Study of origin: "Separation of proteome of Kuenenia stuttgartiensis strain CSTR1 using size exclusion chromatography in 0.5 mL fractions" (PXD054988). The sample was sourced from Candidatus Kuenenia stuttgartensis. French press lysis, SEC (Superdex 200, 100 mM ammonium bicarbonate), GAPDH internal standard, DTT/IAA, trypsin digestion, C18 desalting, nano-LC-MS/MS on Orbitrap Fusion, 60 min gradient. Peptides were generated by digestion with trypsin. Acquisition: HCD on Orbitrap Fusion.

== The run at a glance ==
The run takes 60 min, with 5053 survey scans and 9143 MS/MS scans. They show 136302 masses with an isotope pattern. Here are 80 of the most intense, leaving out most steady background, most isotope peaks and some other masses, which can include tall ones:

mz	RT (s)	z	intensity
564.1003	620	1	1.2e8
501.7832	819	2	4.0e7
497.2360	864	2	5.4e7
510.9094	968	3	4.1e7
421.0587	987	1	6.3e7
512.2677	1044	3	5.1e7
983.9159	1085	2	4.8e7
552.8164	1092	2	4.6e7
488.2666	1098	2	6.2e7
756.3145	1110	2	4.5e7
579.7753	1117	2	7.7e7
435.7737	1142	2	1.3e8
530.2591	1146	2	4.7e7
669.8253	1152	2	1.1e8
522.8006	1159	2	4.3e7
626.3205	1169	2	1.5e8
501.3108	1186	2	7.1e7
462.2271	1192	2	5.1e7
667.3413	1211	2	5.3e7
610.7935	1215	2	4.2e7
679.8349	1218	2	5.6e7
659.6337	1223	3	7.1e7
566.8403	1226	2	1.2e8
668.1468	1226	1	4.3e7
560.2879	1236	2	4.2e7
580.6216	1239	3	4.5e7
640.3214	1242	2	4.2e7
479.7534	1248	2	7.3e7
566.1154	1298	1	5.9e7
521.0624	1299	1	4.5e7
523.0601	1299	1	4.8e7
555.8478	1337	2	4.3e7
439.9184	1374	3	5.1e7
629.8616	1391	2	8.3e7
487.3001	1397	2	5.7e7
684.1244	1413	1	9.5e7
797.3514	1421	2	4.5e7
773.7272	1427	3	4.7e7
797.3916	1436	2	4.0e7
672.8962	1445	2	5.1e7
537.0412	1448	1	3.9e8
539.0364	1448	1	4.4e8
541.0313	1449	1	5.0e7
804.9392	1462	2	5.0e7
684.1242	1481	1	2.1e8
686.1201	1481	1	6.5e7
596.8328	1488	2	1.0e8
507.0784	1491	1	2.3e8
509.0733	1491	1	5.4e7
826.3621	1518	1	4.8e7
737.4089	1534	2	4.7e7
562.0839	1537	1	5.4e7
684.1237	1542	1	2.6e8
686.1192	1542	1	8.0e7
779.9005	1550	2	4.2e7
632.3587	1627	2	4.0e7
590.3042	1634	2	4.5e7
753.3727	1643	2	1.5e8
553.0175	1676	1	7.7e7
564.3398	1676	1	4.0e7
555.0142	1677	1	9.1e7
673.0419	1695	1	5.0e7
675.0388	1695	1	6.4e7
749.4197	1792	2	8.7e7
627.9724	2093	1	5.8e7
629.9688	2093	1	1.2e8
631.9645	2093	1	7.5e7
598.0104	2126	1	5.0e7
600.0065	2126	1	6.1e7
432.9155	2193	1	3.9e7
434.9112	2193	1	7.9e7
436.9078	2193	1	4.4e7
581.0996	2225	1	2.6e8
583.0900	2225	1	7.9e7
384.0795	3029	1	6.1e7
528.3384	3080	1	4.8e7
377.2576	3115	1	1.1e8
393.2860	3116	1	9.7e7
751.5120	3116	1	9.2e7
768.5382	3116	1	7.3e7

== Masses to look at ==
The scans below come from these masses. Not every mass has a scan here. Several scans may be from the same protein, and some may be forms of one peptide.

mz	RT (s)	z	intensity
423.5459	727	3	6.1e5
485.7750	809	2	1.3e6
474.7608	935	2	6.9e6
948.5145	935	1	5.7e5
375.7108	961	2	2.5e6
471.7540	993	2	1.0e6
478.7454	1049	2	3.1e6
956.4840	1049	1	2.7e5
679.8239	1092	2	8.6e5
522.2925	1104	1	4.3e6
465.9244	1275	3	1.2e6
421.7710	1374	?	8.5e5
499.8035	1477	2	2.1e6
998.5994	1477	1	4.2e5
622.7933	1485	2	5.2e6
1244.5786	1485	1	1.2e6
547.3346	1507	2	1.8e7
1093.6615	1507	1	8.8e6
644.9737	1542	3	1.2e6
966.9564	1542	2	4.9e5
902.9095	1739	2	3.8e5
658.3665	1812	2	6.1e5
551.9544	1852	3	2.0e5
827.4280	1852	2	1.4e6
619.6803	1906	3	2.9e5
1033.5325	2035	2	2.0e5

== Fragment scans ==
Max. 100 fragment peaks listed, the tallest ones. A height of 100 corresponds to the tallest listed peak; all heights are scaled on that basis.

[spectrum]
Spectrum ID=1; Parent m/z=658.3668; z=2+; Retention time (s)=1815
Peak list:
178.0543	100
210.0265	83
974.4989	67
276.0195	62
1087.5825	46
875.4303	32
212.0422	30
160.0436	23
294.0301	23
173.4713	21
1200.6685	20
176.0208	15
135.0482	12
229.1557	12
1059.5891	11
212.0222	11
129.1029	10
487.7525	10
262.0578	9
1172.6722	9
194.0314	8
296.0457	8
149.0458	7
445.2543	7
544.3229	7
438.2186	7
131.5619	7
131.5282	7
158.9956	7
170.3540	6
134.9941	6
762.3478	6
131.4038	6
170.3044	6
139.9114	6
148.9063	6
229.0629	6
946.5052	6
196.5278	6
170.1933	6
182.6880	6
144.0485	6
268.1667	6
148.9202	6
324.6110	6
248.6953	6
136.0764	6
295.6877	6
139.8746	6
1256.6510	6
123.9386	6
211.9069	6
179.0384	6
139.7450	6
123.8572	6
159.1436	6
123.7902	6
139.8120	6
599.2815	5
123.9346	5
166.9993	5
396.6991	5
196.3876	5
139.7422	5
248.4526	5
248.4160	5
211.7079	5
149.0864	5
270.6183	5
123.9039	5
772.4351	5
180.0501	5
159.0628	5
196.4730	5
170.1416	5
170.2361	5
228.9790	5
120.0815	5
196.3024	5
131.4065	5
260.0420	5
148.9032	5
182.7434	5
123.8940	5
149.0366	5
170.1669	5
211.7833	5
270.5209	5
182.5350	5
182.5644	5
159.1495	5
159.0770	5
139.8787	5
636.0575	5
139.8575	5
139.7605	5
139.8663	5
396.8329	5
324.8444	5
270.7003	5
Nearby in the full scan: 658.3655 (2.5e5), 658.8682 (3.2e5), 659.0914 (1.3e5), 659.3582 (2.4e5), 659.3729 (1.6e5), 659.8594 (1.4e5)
Fragment assignments: 229.1557 = y2, 599.2815 = b5, 762.3478 = b6, 875.4303 = b7, 438.2186 = b7^2, 974.4989 = b8, 487.7525 = b8^2, 1087.5825 = b9, 1200.6685 = b10, 946.5052 = a8, 1059.5891 = a9, 1172.6722 = a10, 136.0764 = imm(Y)
Possible sequences:
#1 ETRPDYLVILP: almost certain

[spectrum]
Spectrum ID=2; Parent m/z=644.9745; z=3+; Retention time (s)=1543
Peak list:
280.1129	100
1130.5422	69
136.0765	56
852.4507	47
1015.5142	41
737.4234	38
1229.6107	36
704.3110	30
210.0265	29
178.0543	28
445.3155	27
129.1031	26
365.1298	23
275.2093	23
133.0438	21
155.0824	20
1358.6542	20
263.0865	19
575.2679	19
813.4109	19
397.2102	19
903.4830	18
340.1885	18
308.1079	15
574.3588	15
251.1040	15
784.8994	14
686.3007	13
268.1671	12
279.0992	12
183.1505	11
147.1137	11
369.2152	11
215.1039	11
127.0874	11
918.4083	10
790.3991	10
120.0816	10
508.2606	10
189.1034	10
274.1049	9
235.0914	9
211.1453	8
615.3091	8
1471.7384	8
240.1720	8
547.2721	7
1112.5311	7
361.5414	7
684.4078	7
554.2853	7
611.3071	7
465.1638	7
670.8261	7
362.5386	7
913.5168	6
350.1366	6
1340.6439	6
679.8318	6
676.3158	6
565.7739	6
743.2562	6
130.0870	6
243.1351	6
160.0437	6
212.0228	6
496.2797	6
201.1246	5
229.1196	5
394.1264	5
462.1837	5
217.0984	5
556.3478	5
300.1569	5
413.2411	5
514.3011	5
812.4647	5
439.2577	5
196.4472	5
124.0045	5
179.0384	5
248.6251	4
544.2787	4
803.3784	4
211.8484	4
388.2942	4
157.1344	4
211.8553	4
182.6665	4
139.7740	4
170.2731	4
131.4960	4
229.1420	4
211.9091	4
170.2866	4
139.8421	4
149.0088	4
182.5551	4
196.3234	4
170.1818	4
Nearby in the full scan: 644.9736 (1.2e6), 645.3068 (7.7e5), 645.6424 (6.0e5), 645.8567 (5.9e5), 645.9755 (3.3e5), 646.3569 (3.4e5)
Fragment assignments: 147.1137 = y1, 275.2093 = y2, 388.2942 = y3, 445.3155 = y4, 574.3588 = y5, 737.4234 = y6, 369.2152 = y6^2, 852.4507 = y7, 1015.5142 = y8, 508.2606 = y8^2, 1130.5422 = y9, 565.7739 = y9^2, 1229.6107 = y10, 615.3091 = y10^2, 1358.6542 = y11, 679.8318 = y11^2, 1471.7384 = y12, 784.8994 = y13^2, 813.4109 = y14^2, 308.1079 = b2, 365.1298 = b3, 462.1837 = b4, 575.2679 = b5, 704.3110 = b6, 803.3784 = b7, 918.4083 = b8, 129.1031 = y1-H2O, 130.0870 = y1-NH3, 556.3478 = y5-H2O, 1112.5311 = y9-H2O, 1340.6439 = y11-H2O, 670.8261 = y11-H2O^2, 686.3007 = b6-H2O, 133.0438 = a1, 280.1129 = a2, 547.2721 = a5, 676.3158 = a6, 127.0874 = int(GP-CO), 155.0824 = int(GP), 183.1505 = int(PL-CO), 201.1246 = int(EV-CO), 211.1453 = int(PL), 215.1039 = int(VD), 229.1196 = int(EV), 243.1351 = int(LE), 251.1040 = int(DY-CO), 268.1671 = int(GPL), 279.0992 = int(DY), 300.1569 = int(EGI), 340.1885 = int(PLE), 350.1366 = int(YEG), 394.1264 = int(DYD), 397.2102 = int(GPLE), 439.2577 = int(PLEV), 465.1638 = int(DYEG), 554.2853 = int(PLEVD), 120.0816 = imm(F), 136.0765 = imm(Y)
Possible sequences:
#1 C(cam)FGPLEVDYDYEGIKK: almost certain

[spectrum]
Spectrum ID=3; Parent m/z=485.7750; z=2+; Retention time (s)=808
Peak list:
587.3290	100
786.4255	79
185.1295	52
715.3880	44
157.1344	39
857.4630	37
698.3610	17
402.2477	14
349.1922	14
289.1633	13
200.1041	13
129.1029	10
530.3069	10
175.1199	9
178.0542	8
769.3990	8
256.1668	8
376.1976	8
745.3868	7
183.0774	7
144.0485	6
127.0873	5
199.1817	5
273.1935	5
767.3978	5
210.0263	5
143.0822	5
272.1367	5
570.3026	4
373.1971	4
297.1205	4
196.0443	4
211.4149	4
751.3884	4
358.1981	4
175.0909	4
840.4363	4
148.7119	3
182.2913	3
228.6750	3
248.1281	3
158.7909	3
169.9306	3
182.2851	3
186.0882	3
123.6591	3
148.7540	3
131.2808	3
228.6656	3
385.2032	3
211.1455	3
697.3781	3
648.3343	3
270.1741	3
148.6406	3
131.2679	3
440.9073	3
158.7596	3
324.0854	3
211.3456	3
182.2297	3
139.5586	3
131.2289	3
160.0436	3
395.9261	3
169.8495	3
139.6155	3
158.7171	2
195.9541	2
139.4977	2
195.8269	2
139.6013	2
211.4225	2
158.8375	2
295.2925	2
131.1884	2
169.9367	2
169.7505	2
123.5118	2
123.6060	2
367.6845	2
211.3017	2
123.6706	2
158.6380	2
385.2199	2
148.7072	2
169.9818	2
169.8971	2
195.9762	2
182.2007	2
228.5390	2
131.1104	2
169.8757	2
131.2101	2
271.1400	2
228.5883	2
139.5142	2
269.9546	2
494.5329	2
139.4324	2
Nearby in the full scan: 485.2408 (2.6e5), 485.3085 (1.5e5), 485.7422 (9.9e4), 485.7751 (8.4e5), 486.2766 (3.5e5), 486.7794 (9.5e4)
Fragment assignments: 175.1199 = y1, 289.1633 = y2, 402.2477 = y3, 530.3069 = y4, 587.3290 = y5, 715.3880 = y6, 358.1981 = y6^2, 786.4255 = y7, 857.4630 = y8, 185.1295 = b2, 256.1668 = b3, 272.1367 = y2-NH3, 385.2199 = y3-NH3, 570.3026 = y5-NH3, 698.3610 = y6-NH3, 769.3990 = y7-NH3, 385.2032 = y7-NH3^2, 840.4363 = y8-NH3, 157.1344 = a2, 143.0822 = int(AA), 186.0882 = int(QG), 200.1041 = int(AQ), 271.1400 = int(AAQ)
Possible sequences:
#1 LAAQGQINR: almost certain

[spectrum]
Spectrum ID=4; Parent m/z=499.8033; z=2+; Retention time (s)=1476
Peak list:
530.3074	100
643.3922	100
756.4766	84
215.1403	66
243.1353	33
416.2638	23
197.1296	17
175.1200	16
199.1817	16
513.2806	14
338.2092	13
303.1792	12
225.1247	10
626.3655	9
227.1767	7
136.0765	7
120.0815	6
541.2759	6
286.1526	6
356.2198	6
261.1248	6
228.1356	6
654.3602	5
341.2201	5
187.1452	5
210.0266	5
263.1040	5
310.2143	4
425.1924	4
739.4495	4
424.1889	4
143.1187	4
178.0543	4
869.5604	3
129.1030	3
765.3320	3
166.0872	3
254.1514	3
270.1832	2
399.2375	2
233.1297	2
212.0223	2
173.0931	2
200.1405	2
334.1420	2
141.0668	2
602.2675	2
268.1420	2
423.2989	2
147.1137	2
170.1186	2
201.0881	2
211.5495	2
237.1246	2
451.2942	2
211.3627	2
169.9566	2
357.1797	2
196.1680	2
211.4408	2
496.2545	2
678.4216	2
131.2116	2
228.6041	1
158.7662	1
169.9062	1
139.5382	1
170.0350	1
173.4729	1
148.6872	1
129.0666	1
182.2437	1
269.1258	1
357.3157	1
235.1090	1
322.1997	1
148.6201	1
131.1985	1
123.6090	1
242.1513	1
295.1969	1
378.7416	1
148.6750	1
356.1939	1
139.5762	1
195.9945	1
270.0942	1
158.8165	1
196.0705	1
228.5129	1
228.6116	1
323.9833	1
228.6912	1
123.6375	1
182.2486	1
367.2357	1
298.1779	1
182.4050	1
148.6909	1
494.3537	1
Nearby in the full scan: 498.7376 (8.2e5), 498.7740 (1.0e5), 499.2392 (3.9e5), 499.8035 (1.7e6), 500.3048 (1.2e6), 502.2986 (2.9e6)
Fragment assignments: 175.1200 = y1, 303.1792 = y2, 416.2638 = y3, 530.3074 = y4, 643.3922 = y5, 322.1997 = y5^2, 756.4766 = y6, 378.7416 = y6^2, 869.5604 = y7, 243.1353 = b2, 356.2198 = b3, 286.1526 = y2-NH3, 399.2375 = y3-NH3, 513.2806 = y4-NH3, 626.3655 = y5-NH3, 739.4495 = y6-NH3, 225.1247 = b2-H2O, 338.2092 = b3-H2O, 451.2942 = b4-H2O, 678.4216 = b6-H2O, 215.1403 = a2, 199.1817 = int(LL-CO), 200.1405 = int(LN-CO), 227.1767 = int(LL), 228.1356 = int(LN), 242.1513 = int(LQ), 341.2201 = int(LLN), 356.1939 = int(NLQ)
Possible sequences:
#1 ELLLNLQR: almost certain

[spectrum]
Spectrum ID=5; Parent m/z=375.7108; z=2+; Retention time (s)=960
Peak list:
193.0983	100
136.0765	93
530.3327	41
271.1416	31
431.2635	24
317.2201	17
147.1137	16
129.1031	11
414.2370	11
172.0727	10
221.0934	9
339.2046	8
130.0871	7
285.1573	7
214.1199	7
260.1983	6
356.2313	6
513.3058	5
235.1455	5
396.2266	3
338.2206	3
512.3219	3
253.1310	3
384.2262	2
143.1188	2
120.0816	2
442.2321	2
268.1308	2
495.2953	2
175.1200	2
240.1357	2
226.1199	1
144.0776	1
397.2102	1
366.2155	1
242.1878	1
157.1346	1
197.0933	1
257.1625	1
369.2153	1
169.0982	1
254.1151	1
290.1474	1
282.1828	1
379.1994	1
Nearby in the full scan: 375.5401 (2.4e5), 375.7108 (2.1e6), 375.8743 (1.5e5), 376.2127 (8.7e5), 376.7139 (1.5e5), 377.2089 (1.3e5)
Fragment assignments: 147.1137 = y1, 260.1983 = y2, 317.2201 = y3, 431.2635 = y4, 530.3327 = y5, 221.0934 = b2, 129.1031 = y1-H2O, 130.0871 = y1-NH3, 242.1878 = y2-H2O, 414.2370 = y4-NH3, 513.3058 = y5-NH3, 193.0983 = a2, 144.0776 = int(NG-CO), 172.0727 = int(NG), 214.1199 = int(VN), 271.1416 = int(VNG), 285.1573 = int(NGL), 384.2262 = int(VNGL), 136.0765 = imm(Y)
Possible sequences:
#1 GYVNGLK: almost certain

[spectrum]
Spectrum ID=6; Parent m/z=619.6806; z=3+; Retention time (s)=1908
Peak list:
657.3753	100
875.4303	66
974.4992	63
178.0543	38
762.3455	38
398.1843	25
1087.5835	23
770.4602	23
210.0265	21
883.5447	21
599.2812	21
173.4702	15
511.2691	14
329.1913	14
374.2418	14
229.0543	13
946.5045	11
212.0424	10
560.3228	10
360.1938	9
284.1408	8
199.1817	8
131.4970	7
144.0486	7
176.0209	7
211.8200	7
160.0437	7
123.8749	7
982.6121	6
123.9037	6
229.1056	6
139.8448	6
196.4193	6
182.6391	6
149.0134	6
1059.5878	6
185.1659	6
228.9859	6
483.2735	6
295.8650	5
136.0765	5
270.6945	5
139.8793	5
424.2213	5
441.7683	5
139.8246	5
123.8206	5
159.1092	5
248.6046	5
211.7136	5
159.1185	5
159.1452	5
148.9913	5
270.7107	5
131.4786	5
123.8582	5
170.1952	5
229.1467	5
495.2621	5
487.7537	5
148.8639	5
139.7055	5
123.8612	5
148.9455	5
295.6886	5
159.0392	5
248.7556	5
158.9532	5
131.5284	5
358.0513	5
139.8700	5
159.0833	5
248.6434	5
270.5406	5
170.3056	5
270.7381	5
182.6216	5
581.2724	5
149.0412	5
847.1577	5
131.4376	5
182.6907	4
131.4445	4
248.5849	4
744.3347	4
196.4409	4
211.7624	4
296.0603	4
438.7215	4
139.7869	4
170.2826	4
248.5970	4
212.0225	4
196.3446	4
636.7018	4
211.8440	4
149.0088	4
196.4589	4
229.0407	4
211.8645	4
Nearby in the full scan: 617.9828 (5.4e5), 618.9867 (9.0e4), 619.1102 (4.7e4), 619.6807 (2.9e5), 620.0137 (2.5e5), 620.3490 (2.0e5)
Compared with scan 1, the neutral mass is about 541.30 Da heavier. The peaks in common include that scan's b5, b6, b7, b8, b8^2 and b9. Shifted by that mass: scan 1's y2 to 770.4602 (y6 here).
Fragment assignments: 374.2418 = y3, 560.3228 = y4, 657.3753 = y5, 329.1913 = y5^2, 770.4602 = y6, 883.5447 = y7, 982.6121 = y8, 599.2812 = b5, 762.3455 = b6, 875.4303 = b7, 974.4992 = b8, 487.7537 = b8^2, 1087.5835 = b9, 581.2724 = b5-H2O, 744.3347 = b6-H2O, 946.5045 = a8, 1059.5878 = a9, 284.1408 = int(PW), 398.1843 = int(PWN), 511.2691 = int(LPWN), 136.0765 = imm(Y)
Possible sequences:
#1 ETRPDYLVILPWNLK: almost certain

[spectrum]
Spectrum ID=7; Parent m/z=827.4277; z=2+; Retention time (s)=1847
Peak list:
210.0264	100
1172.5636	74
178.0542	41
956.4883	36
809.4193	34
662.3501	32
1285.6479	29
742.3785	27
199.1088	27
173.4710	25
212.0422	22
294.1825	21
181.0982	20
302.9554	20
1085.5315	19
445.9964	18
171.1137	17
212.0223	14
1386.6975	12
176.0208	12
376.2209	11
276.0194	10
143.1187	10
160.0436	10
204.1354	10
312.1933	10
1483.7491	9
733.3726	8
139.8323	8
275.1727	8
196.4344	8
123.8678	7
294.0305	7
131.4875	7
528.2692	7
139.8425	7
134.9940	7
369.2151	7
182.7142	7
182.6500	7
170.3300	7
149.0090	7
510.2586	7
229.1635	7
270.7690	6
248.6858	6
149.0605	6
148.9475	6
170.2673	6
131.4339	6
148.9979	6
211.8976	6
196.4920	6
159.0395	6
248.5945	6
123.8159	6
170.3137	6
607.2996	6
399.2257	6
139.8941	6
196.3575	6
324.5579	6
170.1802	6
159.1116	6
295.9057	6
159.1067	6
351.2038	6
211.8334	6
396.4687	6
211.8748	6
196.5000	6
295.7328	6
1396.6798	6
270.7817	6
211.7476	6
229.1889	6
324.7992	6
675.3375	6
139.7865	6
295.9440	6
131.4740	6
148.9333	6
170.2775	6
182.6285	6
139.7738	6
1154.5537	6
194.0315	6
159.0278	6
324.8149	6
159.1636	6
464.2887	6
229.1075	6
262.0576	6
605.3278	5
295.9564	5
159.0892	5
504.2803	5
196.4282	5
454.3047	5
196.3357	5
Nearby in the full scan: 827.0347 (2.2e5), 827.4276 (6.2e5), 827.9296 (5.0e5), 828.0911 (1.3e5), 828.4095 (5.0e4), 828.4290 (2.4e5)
Fragment assignments: 204.1354 = y2, 275.1727 = y3, 376.2209 = y4, 504.2803 = y5, 605.3278 = y6, 662.3501 = y7, 809.4193 = y8, 956.4883 = y9, 1085.5315 = y10, 1172.5636 = y11, 1285.6479 = y12, 1386.6975 = y13, 1483.7491 = y14, 742.3785 = y14^2, 171.1137 = b2, 369.2151 = b4, 1154.5537 = y11-H2O, 733.3726 = y14-H2O^2, 351.2038 = b4-H2O, 464.2887 = b5-H2O, 143.1187 = a2, 294.1825 = int(IPT-H2O), 312.1933 = int(IPT), 399.2257 = int(PTIS), 528.2692 = int(PTISE), 675.3375 = int(PTISEF)
Possible sequences:
#1 GIPTISEFFGTQTAGK: almost certain

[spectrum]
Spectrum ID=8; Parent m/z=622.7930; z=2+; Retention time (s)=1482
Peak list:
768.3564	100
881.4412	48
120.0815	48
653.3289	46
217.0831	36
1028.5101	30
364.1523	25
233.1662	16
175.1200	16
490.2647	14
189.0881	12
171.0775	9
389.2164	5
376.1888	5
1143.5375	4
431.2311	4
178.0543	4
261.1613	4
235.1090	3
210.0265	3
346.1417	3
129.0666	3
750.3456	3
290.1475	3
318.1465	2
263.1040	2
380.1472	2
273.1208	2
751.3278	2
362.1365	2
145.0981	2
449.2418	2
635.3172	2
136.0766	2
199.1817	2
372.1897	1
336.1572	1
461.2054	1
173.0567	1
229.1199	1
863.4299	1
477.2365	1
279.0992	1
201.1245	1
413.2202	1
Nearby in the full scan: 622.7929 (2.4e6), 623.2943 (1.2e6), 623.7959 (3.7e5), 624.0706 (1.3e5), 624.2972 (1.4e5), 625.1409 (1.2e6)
Fragment assignments: 175.1200 = y1, 290.1475 = y2, 389.2164 = y3, 490.2647 = y4, 653.3289 = y5, 768.3564 = y6, 881.4412 = y7, 1028.5101 = y8, 1143.5375 = y9, 217.0831 = b2, 364.1523 = b3, 477.2365 = b4, 273.1208 = y2-NH3, 372.1897 = y3-NH3, 635.3172 = y5-H2O, 750.3456 = y6-H2O, 751.3278 = y6-NH3, 863.4299 = y7-H2O, 346.1417 = b3-H2O, 189.0881 = a2, 336.1572 = a3, 449.2418 = a4, 201.1245 = int(TV), 229.1199 = int(ID), 233.1662 = int(FI-CO), 235.1090 = int(DF-CO), 261.1613 = int(FI), 263.1040 = int(DF), 279.0992 = int(DY), 362.1365 = int(DYT-H2O), 376.1888 = int(DFI), 380.1472 = int(DYT), 120.0815 = imm(F), 136.0766 = imm(Y)
Possible sequences:
#1 TDFIDYTVDR: almost certain

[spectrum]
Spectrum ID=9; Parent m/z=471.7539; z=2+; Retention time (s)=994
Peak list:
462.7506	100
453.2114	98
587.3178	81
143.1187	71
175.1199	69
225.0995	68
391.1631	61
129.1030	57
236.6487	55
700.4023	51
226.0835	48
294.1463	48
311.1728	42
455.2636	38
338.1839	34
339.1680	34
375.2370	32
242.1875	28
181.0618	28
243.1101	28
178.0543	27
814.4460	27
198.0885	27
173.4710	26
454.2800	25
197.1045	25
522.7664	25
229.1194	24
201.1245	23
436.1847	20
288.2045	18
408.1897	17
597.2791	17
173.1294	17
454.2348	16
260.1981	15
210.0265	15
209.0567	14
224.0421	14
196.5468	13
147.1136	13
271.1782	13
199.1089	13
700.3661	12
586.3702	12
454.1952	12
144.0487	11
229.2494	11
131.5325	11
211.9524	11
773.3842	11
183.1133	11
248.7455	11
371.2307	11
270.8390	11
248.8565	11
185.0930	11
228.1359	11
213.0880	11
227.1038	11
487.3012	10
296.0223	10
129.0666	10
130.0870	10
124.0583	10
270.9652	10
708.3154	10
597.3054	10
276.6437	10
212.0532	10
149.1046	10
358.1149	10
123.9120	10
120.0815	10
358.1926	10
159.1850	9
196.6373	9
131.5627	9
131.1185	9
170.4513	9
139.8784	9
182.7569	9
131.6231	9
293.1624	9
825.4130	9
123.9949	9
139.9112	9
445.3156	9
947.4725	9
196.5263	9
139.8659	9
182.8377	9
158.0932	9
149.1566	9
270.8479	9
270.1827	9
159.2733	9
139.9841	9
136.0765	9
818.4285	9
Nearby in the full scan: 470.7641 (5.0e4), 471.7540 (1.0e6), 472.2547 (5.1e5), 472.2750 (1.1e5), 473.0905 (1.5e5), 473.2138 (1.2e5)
Fragment assignments: 175.1199 = y1, 288.2045 = y2, 375.2370 = y3, 236.6487 = y4^2, 587.3178 = y5, 700.4023 = y6, 814.4460 = y7, 243.1101 = b2, 158.0932 = y1-NH3, 271.1782 = y2-NH3, 454.2800 = y4-H2O, 455.2636 = y4-NH3, 228.1359 = y4-NH3^2, 225.0995 = b2-H2O, 226.0835 = b2-NH3, 338.1839 = b3-H2O, 339.1680 = b3-NH3, 453.2114 = b4-H2O, 454.1952 = b4-NH3, 462.7506 = precursor-H2O^2, 173.1294 = int(SI-CO), 183.1133 = int(SI-H2O), 185.0930 = int(PS), 201.1245 = int(SI), 213.0880 = int(DP), 229.1194 = int(LD)
Possible sequences:
#1 QNLDPSIR: almost certain

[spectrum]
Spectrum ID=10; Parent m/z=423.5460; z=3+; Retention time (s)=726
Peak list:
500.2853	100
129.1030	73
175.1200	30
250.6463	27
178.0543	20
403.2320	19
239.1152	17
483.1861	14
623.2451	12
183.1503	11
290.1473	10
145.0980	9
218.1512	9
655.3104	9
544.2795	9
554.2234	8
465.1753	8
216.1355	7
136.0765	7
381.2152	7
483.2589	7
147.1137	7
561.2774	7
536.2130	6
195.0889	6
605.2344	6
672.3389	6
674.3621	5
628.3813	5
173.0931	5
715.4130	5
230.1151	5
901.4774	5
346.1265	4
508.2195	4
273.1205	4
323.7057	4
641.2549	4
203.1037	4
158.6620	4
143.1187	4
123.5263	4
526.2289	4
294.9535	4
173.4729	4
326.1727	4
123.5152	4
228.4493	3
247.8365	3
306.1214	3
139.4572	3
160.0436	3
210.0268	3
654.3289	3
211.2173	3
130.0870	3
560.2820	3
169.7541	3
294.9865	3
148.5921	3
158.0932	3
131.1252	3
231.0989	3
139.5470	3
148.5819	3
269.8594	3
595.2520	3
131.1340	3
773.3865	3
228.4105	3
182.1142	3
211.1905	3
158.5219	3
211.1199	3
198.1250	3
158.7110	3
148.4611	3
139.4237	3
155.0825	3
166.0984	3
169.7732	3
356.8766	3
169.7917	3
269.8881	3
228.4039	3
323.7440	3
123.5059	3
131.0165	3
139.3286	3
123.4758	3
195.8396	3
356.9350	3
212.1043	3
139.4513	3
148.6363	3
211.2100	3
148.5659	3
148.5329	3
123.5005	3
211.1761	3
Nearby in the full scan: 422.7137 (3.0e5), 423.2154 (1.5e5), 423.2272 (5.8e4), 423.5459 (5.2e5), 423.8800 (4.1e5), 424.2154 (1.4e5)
Fragment assignments: 175.1200 = y1, 290.1473 = y2, 403.2320 = y3, 500.2853 = y4, 250.6463 = y4^2, 628.3813 = y5, 715.4130 = y6, 901.4774 = y8, 239.1152 = b2, 483.1861 = b4, 554.2234 = b5, 641.2549 = b6, 158.0932 = y1-NH3, 273.1205 = y2-NH3, 483.2589 = y4-NH3, 465.1753 = b4-H2O, 536.2130 = b5-H2O, 623.2451 = b6-H2O, 211.1199 = a2, 526.2289 = a5, 198.1250 = int(SK-H2O), 203.1037 = int(TE-CO), 216.1355 = int(SK), 231.0989 = int(TE), 326.1727 = int(PID), 346.1265 = int(TED)
Possible sequences:
#1 HTEDASKPIDR: almost certain

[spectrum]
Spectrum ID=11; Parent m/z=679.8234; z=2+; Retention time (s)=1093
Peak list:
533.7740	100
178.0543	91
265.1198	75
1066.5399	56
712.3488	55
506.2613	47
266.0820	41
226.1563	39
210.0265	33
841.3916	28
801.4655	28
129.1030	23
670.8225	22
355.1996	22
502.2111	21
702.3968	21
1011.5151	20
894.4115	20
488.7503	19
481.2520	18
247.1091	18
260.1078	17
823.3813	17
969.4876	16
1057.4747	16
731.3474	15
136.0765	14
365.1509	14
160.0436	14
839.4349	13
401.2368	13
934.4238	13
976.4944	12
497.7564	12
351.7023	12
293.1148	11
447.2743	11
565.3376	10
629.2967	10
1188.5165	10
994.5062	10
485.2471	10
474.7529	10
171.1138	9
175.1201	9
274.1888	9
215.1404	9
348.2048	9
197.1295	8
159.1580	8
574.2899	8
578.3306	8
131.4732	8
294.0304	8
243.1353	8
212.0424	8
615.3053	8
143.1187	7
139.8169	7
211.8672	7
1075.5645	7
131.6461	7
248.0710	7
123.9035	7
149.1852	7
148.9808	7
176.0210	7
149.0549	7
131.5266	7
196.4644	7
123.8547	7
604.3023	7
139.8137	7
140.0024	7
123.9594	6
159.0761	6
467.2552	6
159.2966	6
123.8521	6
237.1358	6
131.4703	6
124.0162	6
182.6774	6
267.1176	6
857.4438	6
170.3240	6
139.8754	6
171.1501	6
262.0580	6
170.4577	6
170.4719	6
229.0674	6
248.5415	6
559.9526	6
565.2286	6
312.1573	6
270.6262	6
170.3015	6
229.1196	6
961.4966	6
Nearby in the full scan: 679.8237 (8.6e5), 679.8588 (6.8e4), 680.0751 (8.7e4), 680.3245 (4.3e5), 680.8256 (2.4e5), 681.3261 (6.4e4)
Fragment assignments: 266.0820 = y2, 365.1509 = y3, 502.2111 = y4, 712.3488 = y6, 841.3916 = y7, 969.4876 = y8, 485.2471 = y8^2, 1066.5399 = y9, 533.7740 = y9^2, 615.3053 = y10^2, 293.1148 = b2, 857.4438 = b7, 994.5062 = b8, 497.7564 = b8^2, 248.0710 = y2-H2O, 823.3813 = y7-H2O, 629.2967 = b5-H2O, 839.4349 = b7-H2O, 976.4944 = b8-H2O, 488.7503 = b8-H2O^2, 1075.5645 = b9-H2O, 265.1198 = a2, 670.8225 = precursor-H2O^2, 348.2048 = int(PLH), 355.1996 = int(PKE), 447.2743 = int(PLHV), 565.3376 = int(PKEPL), 702.3968 = int(PKEPLH), 136.0765 = imm(Y)
Possible sequences:
#1 EYPKEPLHVC(cam)S: almost certain

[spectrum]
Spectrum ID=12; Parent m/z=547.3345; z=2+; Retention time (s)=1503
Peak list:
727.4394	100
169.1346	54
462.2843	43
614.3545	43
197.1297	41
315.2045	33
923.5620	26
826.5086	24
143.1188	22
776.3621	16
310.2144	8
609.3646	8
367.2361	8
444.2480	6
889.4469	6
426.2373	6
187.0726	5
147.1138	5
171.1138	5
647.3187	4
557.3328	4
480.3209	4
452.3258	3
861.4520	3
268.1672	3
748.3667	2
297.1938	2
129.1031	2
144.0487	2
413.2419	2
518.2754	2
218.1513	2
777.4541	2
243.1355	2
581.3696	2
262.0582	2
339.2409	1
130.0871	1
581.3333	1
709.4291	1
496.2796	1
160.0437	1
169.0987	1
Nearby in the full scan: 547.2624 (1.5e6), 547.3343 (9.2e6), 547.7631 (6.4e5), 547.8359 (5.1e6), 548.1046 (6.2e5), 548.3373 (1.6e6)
Fragment assignments: 147.1138 = y1, 218.1513 = y2, 315.2045 = y3, 444.2480 = y4, 557.3328 = y5, 614.3545 = y6, 727.4394 = y7, 826.5086 = y8, 923.5620 = y9, 462.2843 = y9^2, 171.1138 = b2, 268.1672 = b3, 367.2361 = b4, 480.3209 = b5, 129.1031 = y1-H2O, 130.0871 = y1-NH3, 297.1938 = y3-H2O, 426.2373 = y4-H2O, 709.4291 = y7-H2O, 143.1188 = a2, 339.2409 = a4, 452.3258 = a5, 169.0987 = int(PA), 169.1346 = int(PV-CO), 197.1297 = int(PV), 243.1355 = int(IE), 310.2144 = int(IPV), 413.2419 = int(LGIE), 609.3646 = int(PVLGIE)
Possible sequences:
#1 GIPVLGIEPAK: almost certain

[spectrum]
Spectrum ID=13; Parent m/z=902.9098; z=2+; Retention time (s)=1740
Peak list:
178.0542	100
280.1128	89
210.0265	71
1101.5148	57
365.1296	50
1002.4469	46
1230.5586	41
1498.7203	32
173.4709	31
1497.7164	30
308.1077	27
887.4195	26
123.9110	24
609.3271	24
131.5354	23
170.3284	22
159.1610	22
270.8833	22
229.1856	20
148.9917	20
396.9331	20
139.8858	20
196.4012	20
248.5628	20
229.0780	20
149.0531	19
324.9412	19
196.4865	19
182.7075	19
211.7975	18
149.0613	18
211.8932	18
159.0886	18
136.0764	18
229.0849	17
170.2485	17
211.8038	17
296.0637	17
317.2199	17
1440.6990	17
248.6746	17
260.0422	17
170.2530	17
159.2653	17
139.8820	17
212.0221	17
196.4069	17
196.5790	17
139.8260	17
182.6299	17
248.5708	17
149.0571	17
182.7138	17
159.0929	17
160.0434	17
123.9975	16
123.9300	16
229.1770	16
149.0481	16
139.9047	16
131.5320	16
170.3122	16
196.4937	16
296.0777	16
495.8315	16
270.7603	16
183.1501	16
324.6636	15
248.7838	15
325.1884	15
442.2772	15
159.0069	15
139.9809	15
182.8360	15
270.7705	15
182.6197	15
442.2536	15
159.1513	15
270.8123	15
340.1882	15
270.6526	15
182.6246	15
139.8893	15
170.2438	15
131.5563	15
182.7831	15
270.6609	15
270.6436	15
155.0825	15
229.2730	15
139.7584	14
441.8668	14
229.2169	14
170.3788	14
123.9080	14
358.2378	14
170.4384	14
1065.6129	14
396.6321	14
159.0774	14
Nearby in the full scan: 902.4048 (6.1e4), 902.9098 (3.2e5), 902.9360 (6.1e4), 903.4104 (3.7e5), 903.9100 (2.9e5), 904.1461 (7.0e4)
Compared with scan 2, the neutral mass is about 128.10 Da lighter. The peaks in common include that scan's b2 and b3. Moved by the same mass: scan 2's y4 to 317.2199 (y3 here), y6 to 609.3271 (y5 here), y8 to 887.4195 (y7 here), y9 to 1002.4469 (y8 here), y10 to 1101.5148 (y9 here).
Fragment assignments: 317.2199 = y3, 609.3271 = y5, 887.4195 = y7, 1002.4469 = y8, 1101.5148 = y9, 1230.5586 = y10, 1440.6990 = y12, 1497.7164 = y13, 308.1077 = b2, 365.1296 = b3, 280.1128 = a2, 340.1882 = int(PLE), 136.0764 = imm(Y), 1498.7203 = y13 isotope
Possible sequences:
#1 C(cam)FGPLEVDYDYEGIK: almost certain

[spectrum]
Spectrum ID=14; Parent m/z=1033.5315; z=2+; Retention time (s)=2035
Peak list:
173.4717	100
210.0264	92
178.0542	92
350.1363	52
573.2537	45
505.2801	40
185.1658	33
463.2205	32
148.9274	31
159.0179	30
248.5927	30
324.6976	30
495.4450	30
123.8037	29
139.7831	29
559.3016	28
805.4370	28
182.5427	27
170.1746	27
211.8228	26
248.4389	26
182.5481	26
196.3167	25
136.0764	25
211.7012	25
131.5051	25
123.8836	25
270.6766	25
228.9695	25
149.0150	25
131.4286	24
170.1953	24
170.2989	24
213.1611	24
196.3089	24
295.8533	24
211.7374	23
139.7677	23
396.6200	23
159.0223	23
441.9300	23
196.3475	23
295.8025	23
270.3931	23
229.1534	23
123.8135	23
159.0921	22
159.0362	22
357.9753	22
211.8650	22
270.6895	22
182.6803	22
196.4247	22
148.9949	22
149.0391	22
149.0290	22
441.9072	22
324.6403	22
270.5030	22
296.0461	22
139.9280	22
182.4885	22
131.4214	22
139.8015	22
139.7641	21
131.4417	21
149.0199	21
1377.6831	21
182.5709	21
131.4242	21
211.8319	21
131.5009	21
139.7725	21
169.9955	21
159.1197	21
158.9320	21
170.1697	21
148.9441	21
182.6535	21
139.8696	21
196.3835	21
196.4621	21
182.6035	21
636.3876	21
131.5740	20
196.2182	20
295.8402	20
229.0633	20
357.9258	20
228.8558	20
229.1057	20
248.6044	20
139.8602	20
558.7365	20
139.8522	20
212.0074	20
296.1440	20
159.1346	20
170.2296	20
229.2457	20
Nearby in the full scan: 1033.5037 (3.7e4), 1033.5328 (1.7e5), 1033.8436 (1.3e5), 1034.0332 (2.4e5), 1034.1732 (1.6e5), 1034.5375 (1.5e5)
Fragment assignments: 573.2537 = y5, 1377.6831 = y13, 350.1363 = b3, 463.2205 = b4, 136.0764 = imm(Y)
Possible sequences:
#1 YADLLLGNNVLAHVPDLND: about even

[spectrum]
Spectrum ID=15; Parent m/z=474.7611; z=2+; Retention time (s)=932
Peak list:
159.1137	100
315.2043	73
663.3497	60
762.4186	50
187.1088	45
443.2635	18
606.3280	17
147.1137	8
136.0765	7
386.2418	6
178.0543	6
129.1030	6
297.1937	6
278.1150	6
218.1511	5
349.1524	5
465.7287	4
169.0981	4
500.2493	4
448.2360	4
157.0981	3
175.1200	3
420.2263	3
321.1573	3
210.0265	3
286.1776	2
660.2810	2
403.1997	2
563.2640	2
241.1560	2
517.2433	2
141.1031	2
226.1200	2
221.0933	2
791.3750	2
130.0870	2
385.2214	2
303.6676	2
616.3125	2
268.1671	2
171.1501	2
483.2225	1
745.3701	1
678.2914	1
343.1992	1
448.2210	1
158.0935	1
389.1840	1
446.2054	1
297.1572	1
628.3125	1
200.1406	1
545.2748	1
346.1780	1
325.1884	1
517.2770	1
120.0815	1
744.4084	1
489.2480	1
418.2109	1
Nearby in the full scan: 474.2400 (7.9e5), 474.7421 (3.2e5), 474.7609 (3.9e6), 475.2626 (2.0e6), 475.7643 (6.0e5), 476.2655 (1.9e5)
Fragment assignments: 147.1137 = y1, 218.1511 = y2, 315.2043 = y3, 386.2418 = y4, 443.2635 = y5, 606.3280 = y6, 303.6676 = y6^2, 663.3497 = y7, 762.4186 = y8, 187.1088 = b2, 286.1776 = b3, 343.1992 = b4, 129.1030 = y1-H2O, 130.0870 = y1-NH3, 200.1406 = y2-H2O, 297.1937 = y3-H2O, 169.0981 = b2-H2O, 268.1671 = b3-H2O, 325.1884 = b4-H2O, 545.2748 = b6-H2O, 616.3125 = b7-H2O, 159.1137 = a2, 157.0981 = int(VG), 221.0933 = int(GY), 226.1200 = int(GAP), 278.1150 = int(GYG), 297.1572 = int(GAPA), 349.1524 = int(GYGA), 389.1840 = int(YGAP), 136.0765 = imm(Y)
Possible sequences:
#1 SVVGYGAPAK: almost certain
Likely interfering peptide: RLDDC(cam)LR (2+, m/z 474.24): 175.1200 = y1, 385.2214 = b3, 448.2360 = y3, 500.2493 = b4, 563.2640 = y4, 660.2810 = b5, 678.2914 = y5, 791.3750 = y6

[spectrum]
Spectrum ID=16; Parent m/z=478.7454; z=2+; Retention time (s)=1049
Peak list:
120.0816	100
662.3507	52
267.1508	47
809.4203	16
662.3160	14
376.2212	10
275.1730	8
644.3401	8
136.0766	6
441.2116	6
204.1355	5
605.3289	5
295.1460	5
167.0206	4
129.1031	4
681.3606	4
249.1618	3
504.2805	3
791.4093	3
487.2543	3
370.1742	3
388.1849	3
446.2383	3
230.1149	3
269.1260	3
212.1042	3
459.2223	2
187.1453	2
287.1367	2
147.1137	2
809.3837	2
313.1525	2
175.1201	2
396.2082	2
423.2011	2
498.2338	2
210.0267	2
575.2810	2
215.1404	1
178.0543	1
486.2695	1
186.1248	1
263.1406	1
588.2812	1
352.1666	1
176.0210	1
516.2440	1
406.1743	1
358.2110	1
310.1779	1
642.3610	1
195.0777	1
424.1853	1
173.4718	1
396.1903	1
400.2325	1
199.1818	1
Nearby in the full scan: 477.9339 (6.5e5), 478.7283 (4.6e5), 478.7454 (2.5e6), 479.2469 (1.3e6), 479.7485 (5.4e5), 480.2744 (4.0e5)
Relative to scan 7, the neutral mass is about 697.36 Da lighter. Shared peaks include scan 7's y2, y3, y4, y5, y6, y7 and y8.
Fragment assignments: 147.1137 = y1, 204.1355 = y2, 275.1730 = y3, 376.2212 = y4, 504.2805 = y5, 605.3289 = y6, 662.3507 = y7, 809.4203 = y8, 295.1460 = b2, 352.1666 = b3, 129.1031 = y1-H2O, 186.1248 = y2-H2O, 358.2110 = y4-H2O, 486.2695 = y5-H2O, 487.2543 = y5-NH3, 644.3401 = y7-H2O, 791.4093 = y8-H2O, 396.2082 = y8-H2O^2, 267.1508 = a2, 212.1042 = int(TQ-H2O), 230.1149 = int(TQ), 269.1260 = int(GTQ-H2O), 287.1367 = int(GTQ), 388.1849 = int(GTQT), 120.0816 = imm(F)
Possible sequences:
#1 FFGTQTAGK: almost certain

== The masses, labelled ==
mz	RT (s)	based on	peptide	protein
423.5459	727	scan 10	HTEDASKPIDR	Putative C-methyltransferase NovU (Q1Q6Y1)
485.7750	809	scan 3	LAAQGQINR	anmK
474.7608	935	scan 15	SVVGYGAPAK	Putative C-methyltransferase NovU (Q1Q6Y1)
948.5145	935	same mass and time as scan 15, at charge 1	SVVGYGAPAK	Putative C-methyltransferase NovU (Q1Q6Y1)
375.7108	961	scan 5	GYVNGLK	thrC
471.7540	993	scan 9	QNLDPSIR	anmK
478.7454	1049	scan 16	FFGTQTAGK	Putative C-methyltransferase NovU (Q1Q6Y1)
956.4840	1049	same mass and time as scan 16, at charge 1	FFGTQTAGK	Putative C-methyltransferase NovU (Q1Q6Y1)
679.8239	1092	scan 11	EYPKEPLHVC(cam)S	thrC
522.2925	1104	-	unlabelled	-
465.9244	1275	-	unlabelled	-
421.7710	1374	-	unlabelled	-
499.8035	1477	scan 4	ELLLNLQR	anmK
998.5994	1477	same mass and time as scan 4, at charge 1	ELLLNLQR	anmK
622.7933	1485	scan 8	TDFIDYTVDR	Putative C-methyltransferase NovU (Q1Q6Y1)
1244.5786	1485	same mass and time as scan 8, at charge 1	TDFIDYTVDR	Putative C-methyltransferase NovU (Q1Q6Y1)
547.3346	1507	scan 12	GIPVLGIEPAK	Putative C-methyltransferase NovU (Q1Q6Y1)
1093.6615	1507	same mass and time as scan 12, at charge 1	GIPVLGIEPAK	Putative C-methyltransferase NovU (Q1Q6Y1)
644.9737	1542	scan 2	C(cam)FGPLEVDYDYEGIKK	thrC
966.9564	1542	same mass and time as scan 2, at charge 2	C(cam)FGPLEVDYDYEGIKK	thrC
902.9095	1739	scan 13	C(cam)FGPLEVDYDYEGIK	thrC
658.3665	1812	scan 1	ETRPDYLVILP	Putative C-methyltransferase NovU (Q1Q6Y1)
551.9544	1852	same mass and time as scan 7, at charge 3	GIPTISEFFGTQTAGK	Putative C-methyltransferase NovU (Q1Q6Y1)
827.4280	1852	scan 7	GIPTISEFFGTQTAGK	Putative C-methyltransferase NovU (Q1Q6Y1)
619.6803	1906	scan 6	ETRPDYLVILPWNLK	Putative C-methyltransferase NovU (Q1Q6Y1)
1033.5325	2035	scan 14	YADLLLGNNVLAHVPDLND (only a guess)	Putative C-methyltransferase NovU (Q1Q6Y1), if the peptide is right

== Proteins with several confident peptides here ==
- Scans 1, 6, 7, 8, 10, 12, 15 and 16: 8 peptides of Putative C-methyltransferase NovU (KsCSTR_34760, Q1Q6Y1, Kuenenia stuttgartiensis). These scans cover residues 121-131, 141-156, 258-268, 315-324, 336-345 and 369-383 of its 410 residues. Scan 14 may belong here too.
- Scans 2, 5, 11 and 13: 4 peptides of Threonine synthase (thrC, Q1PUL7, Kuenenia stuttgartiensis). These scans cover residues 10-16, 23-33 and 35-50 of its 422 residues.
- Scans 3, 4 and 9: 3 peptides of Anhydro-N-acetylmuramic acid kinase (anmK, Q1PWE6, Kuenenia stuttgartiensis). These scans cover residues 247-263 and 349-356 of its 411 residues.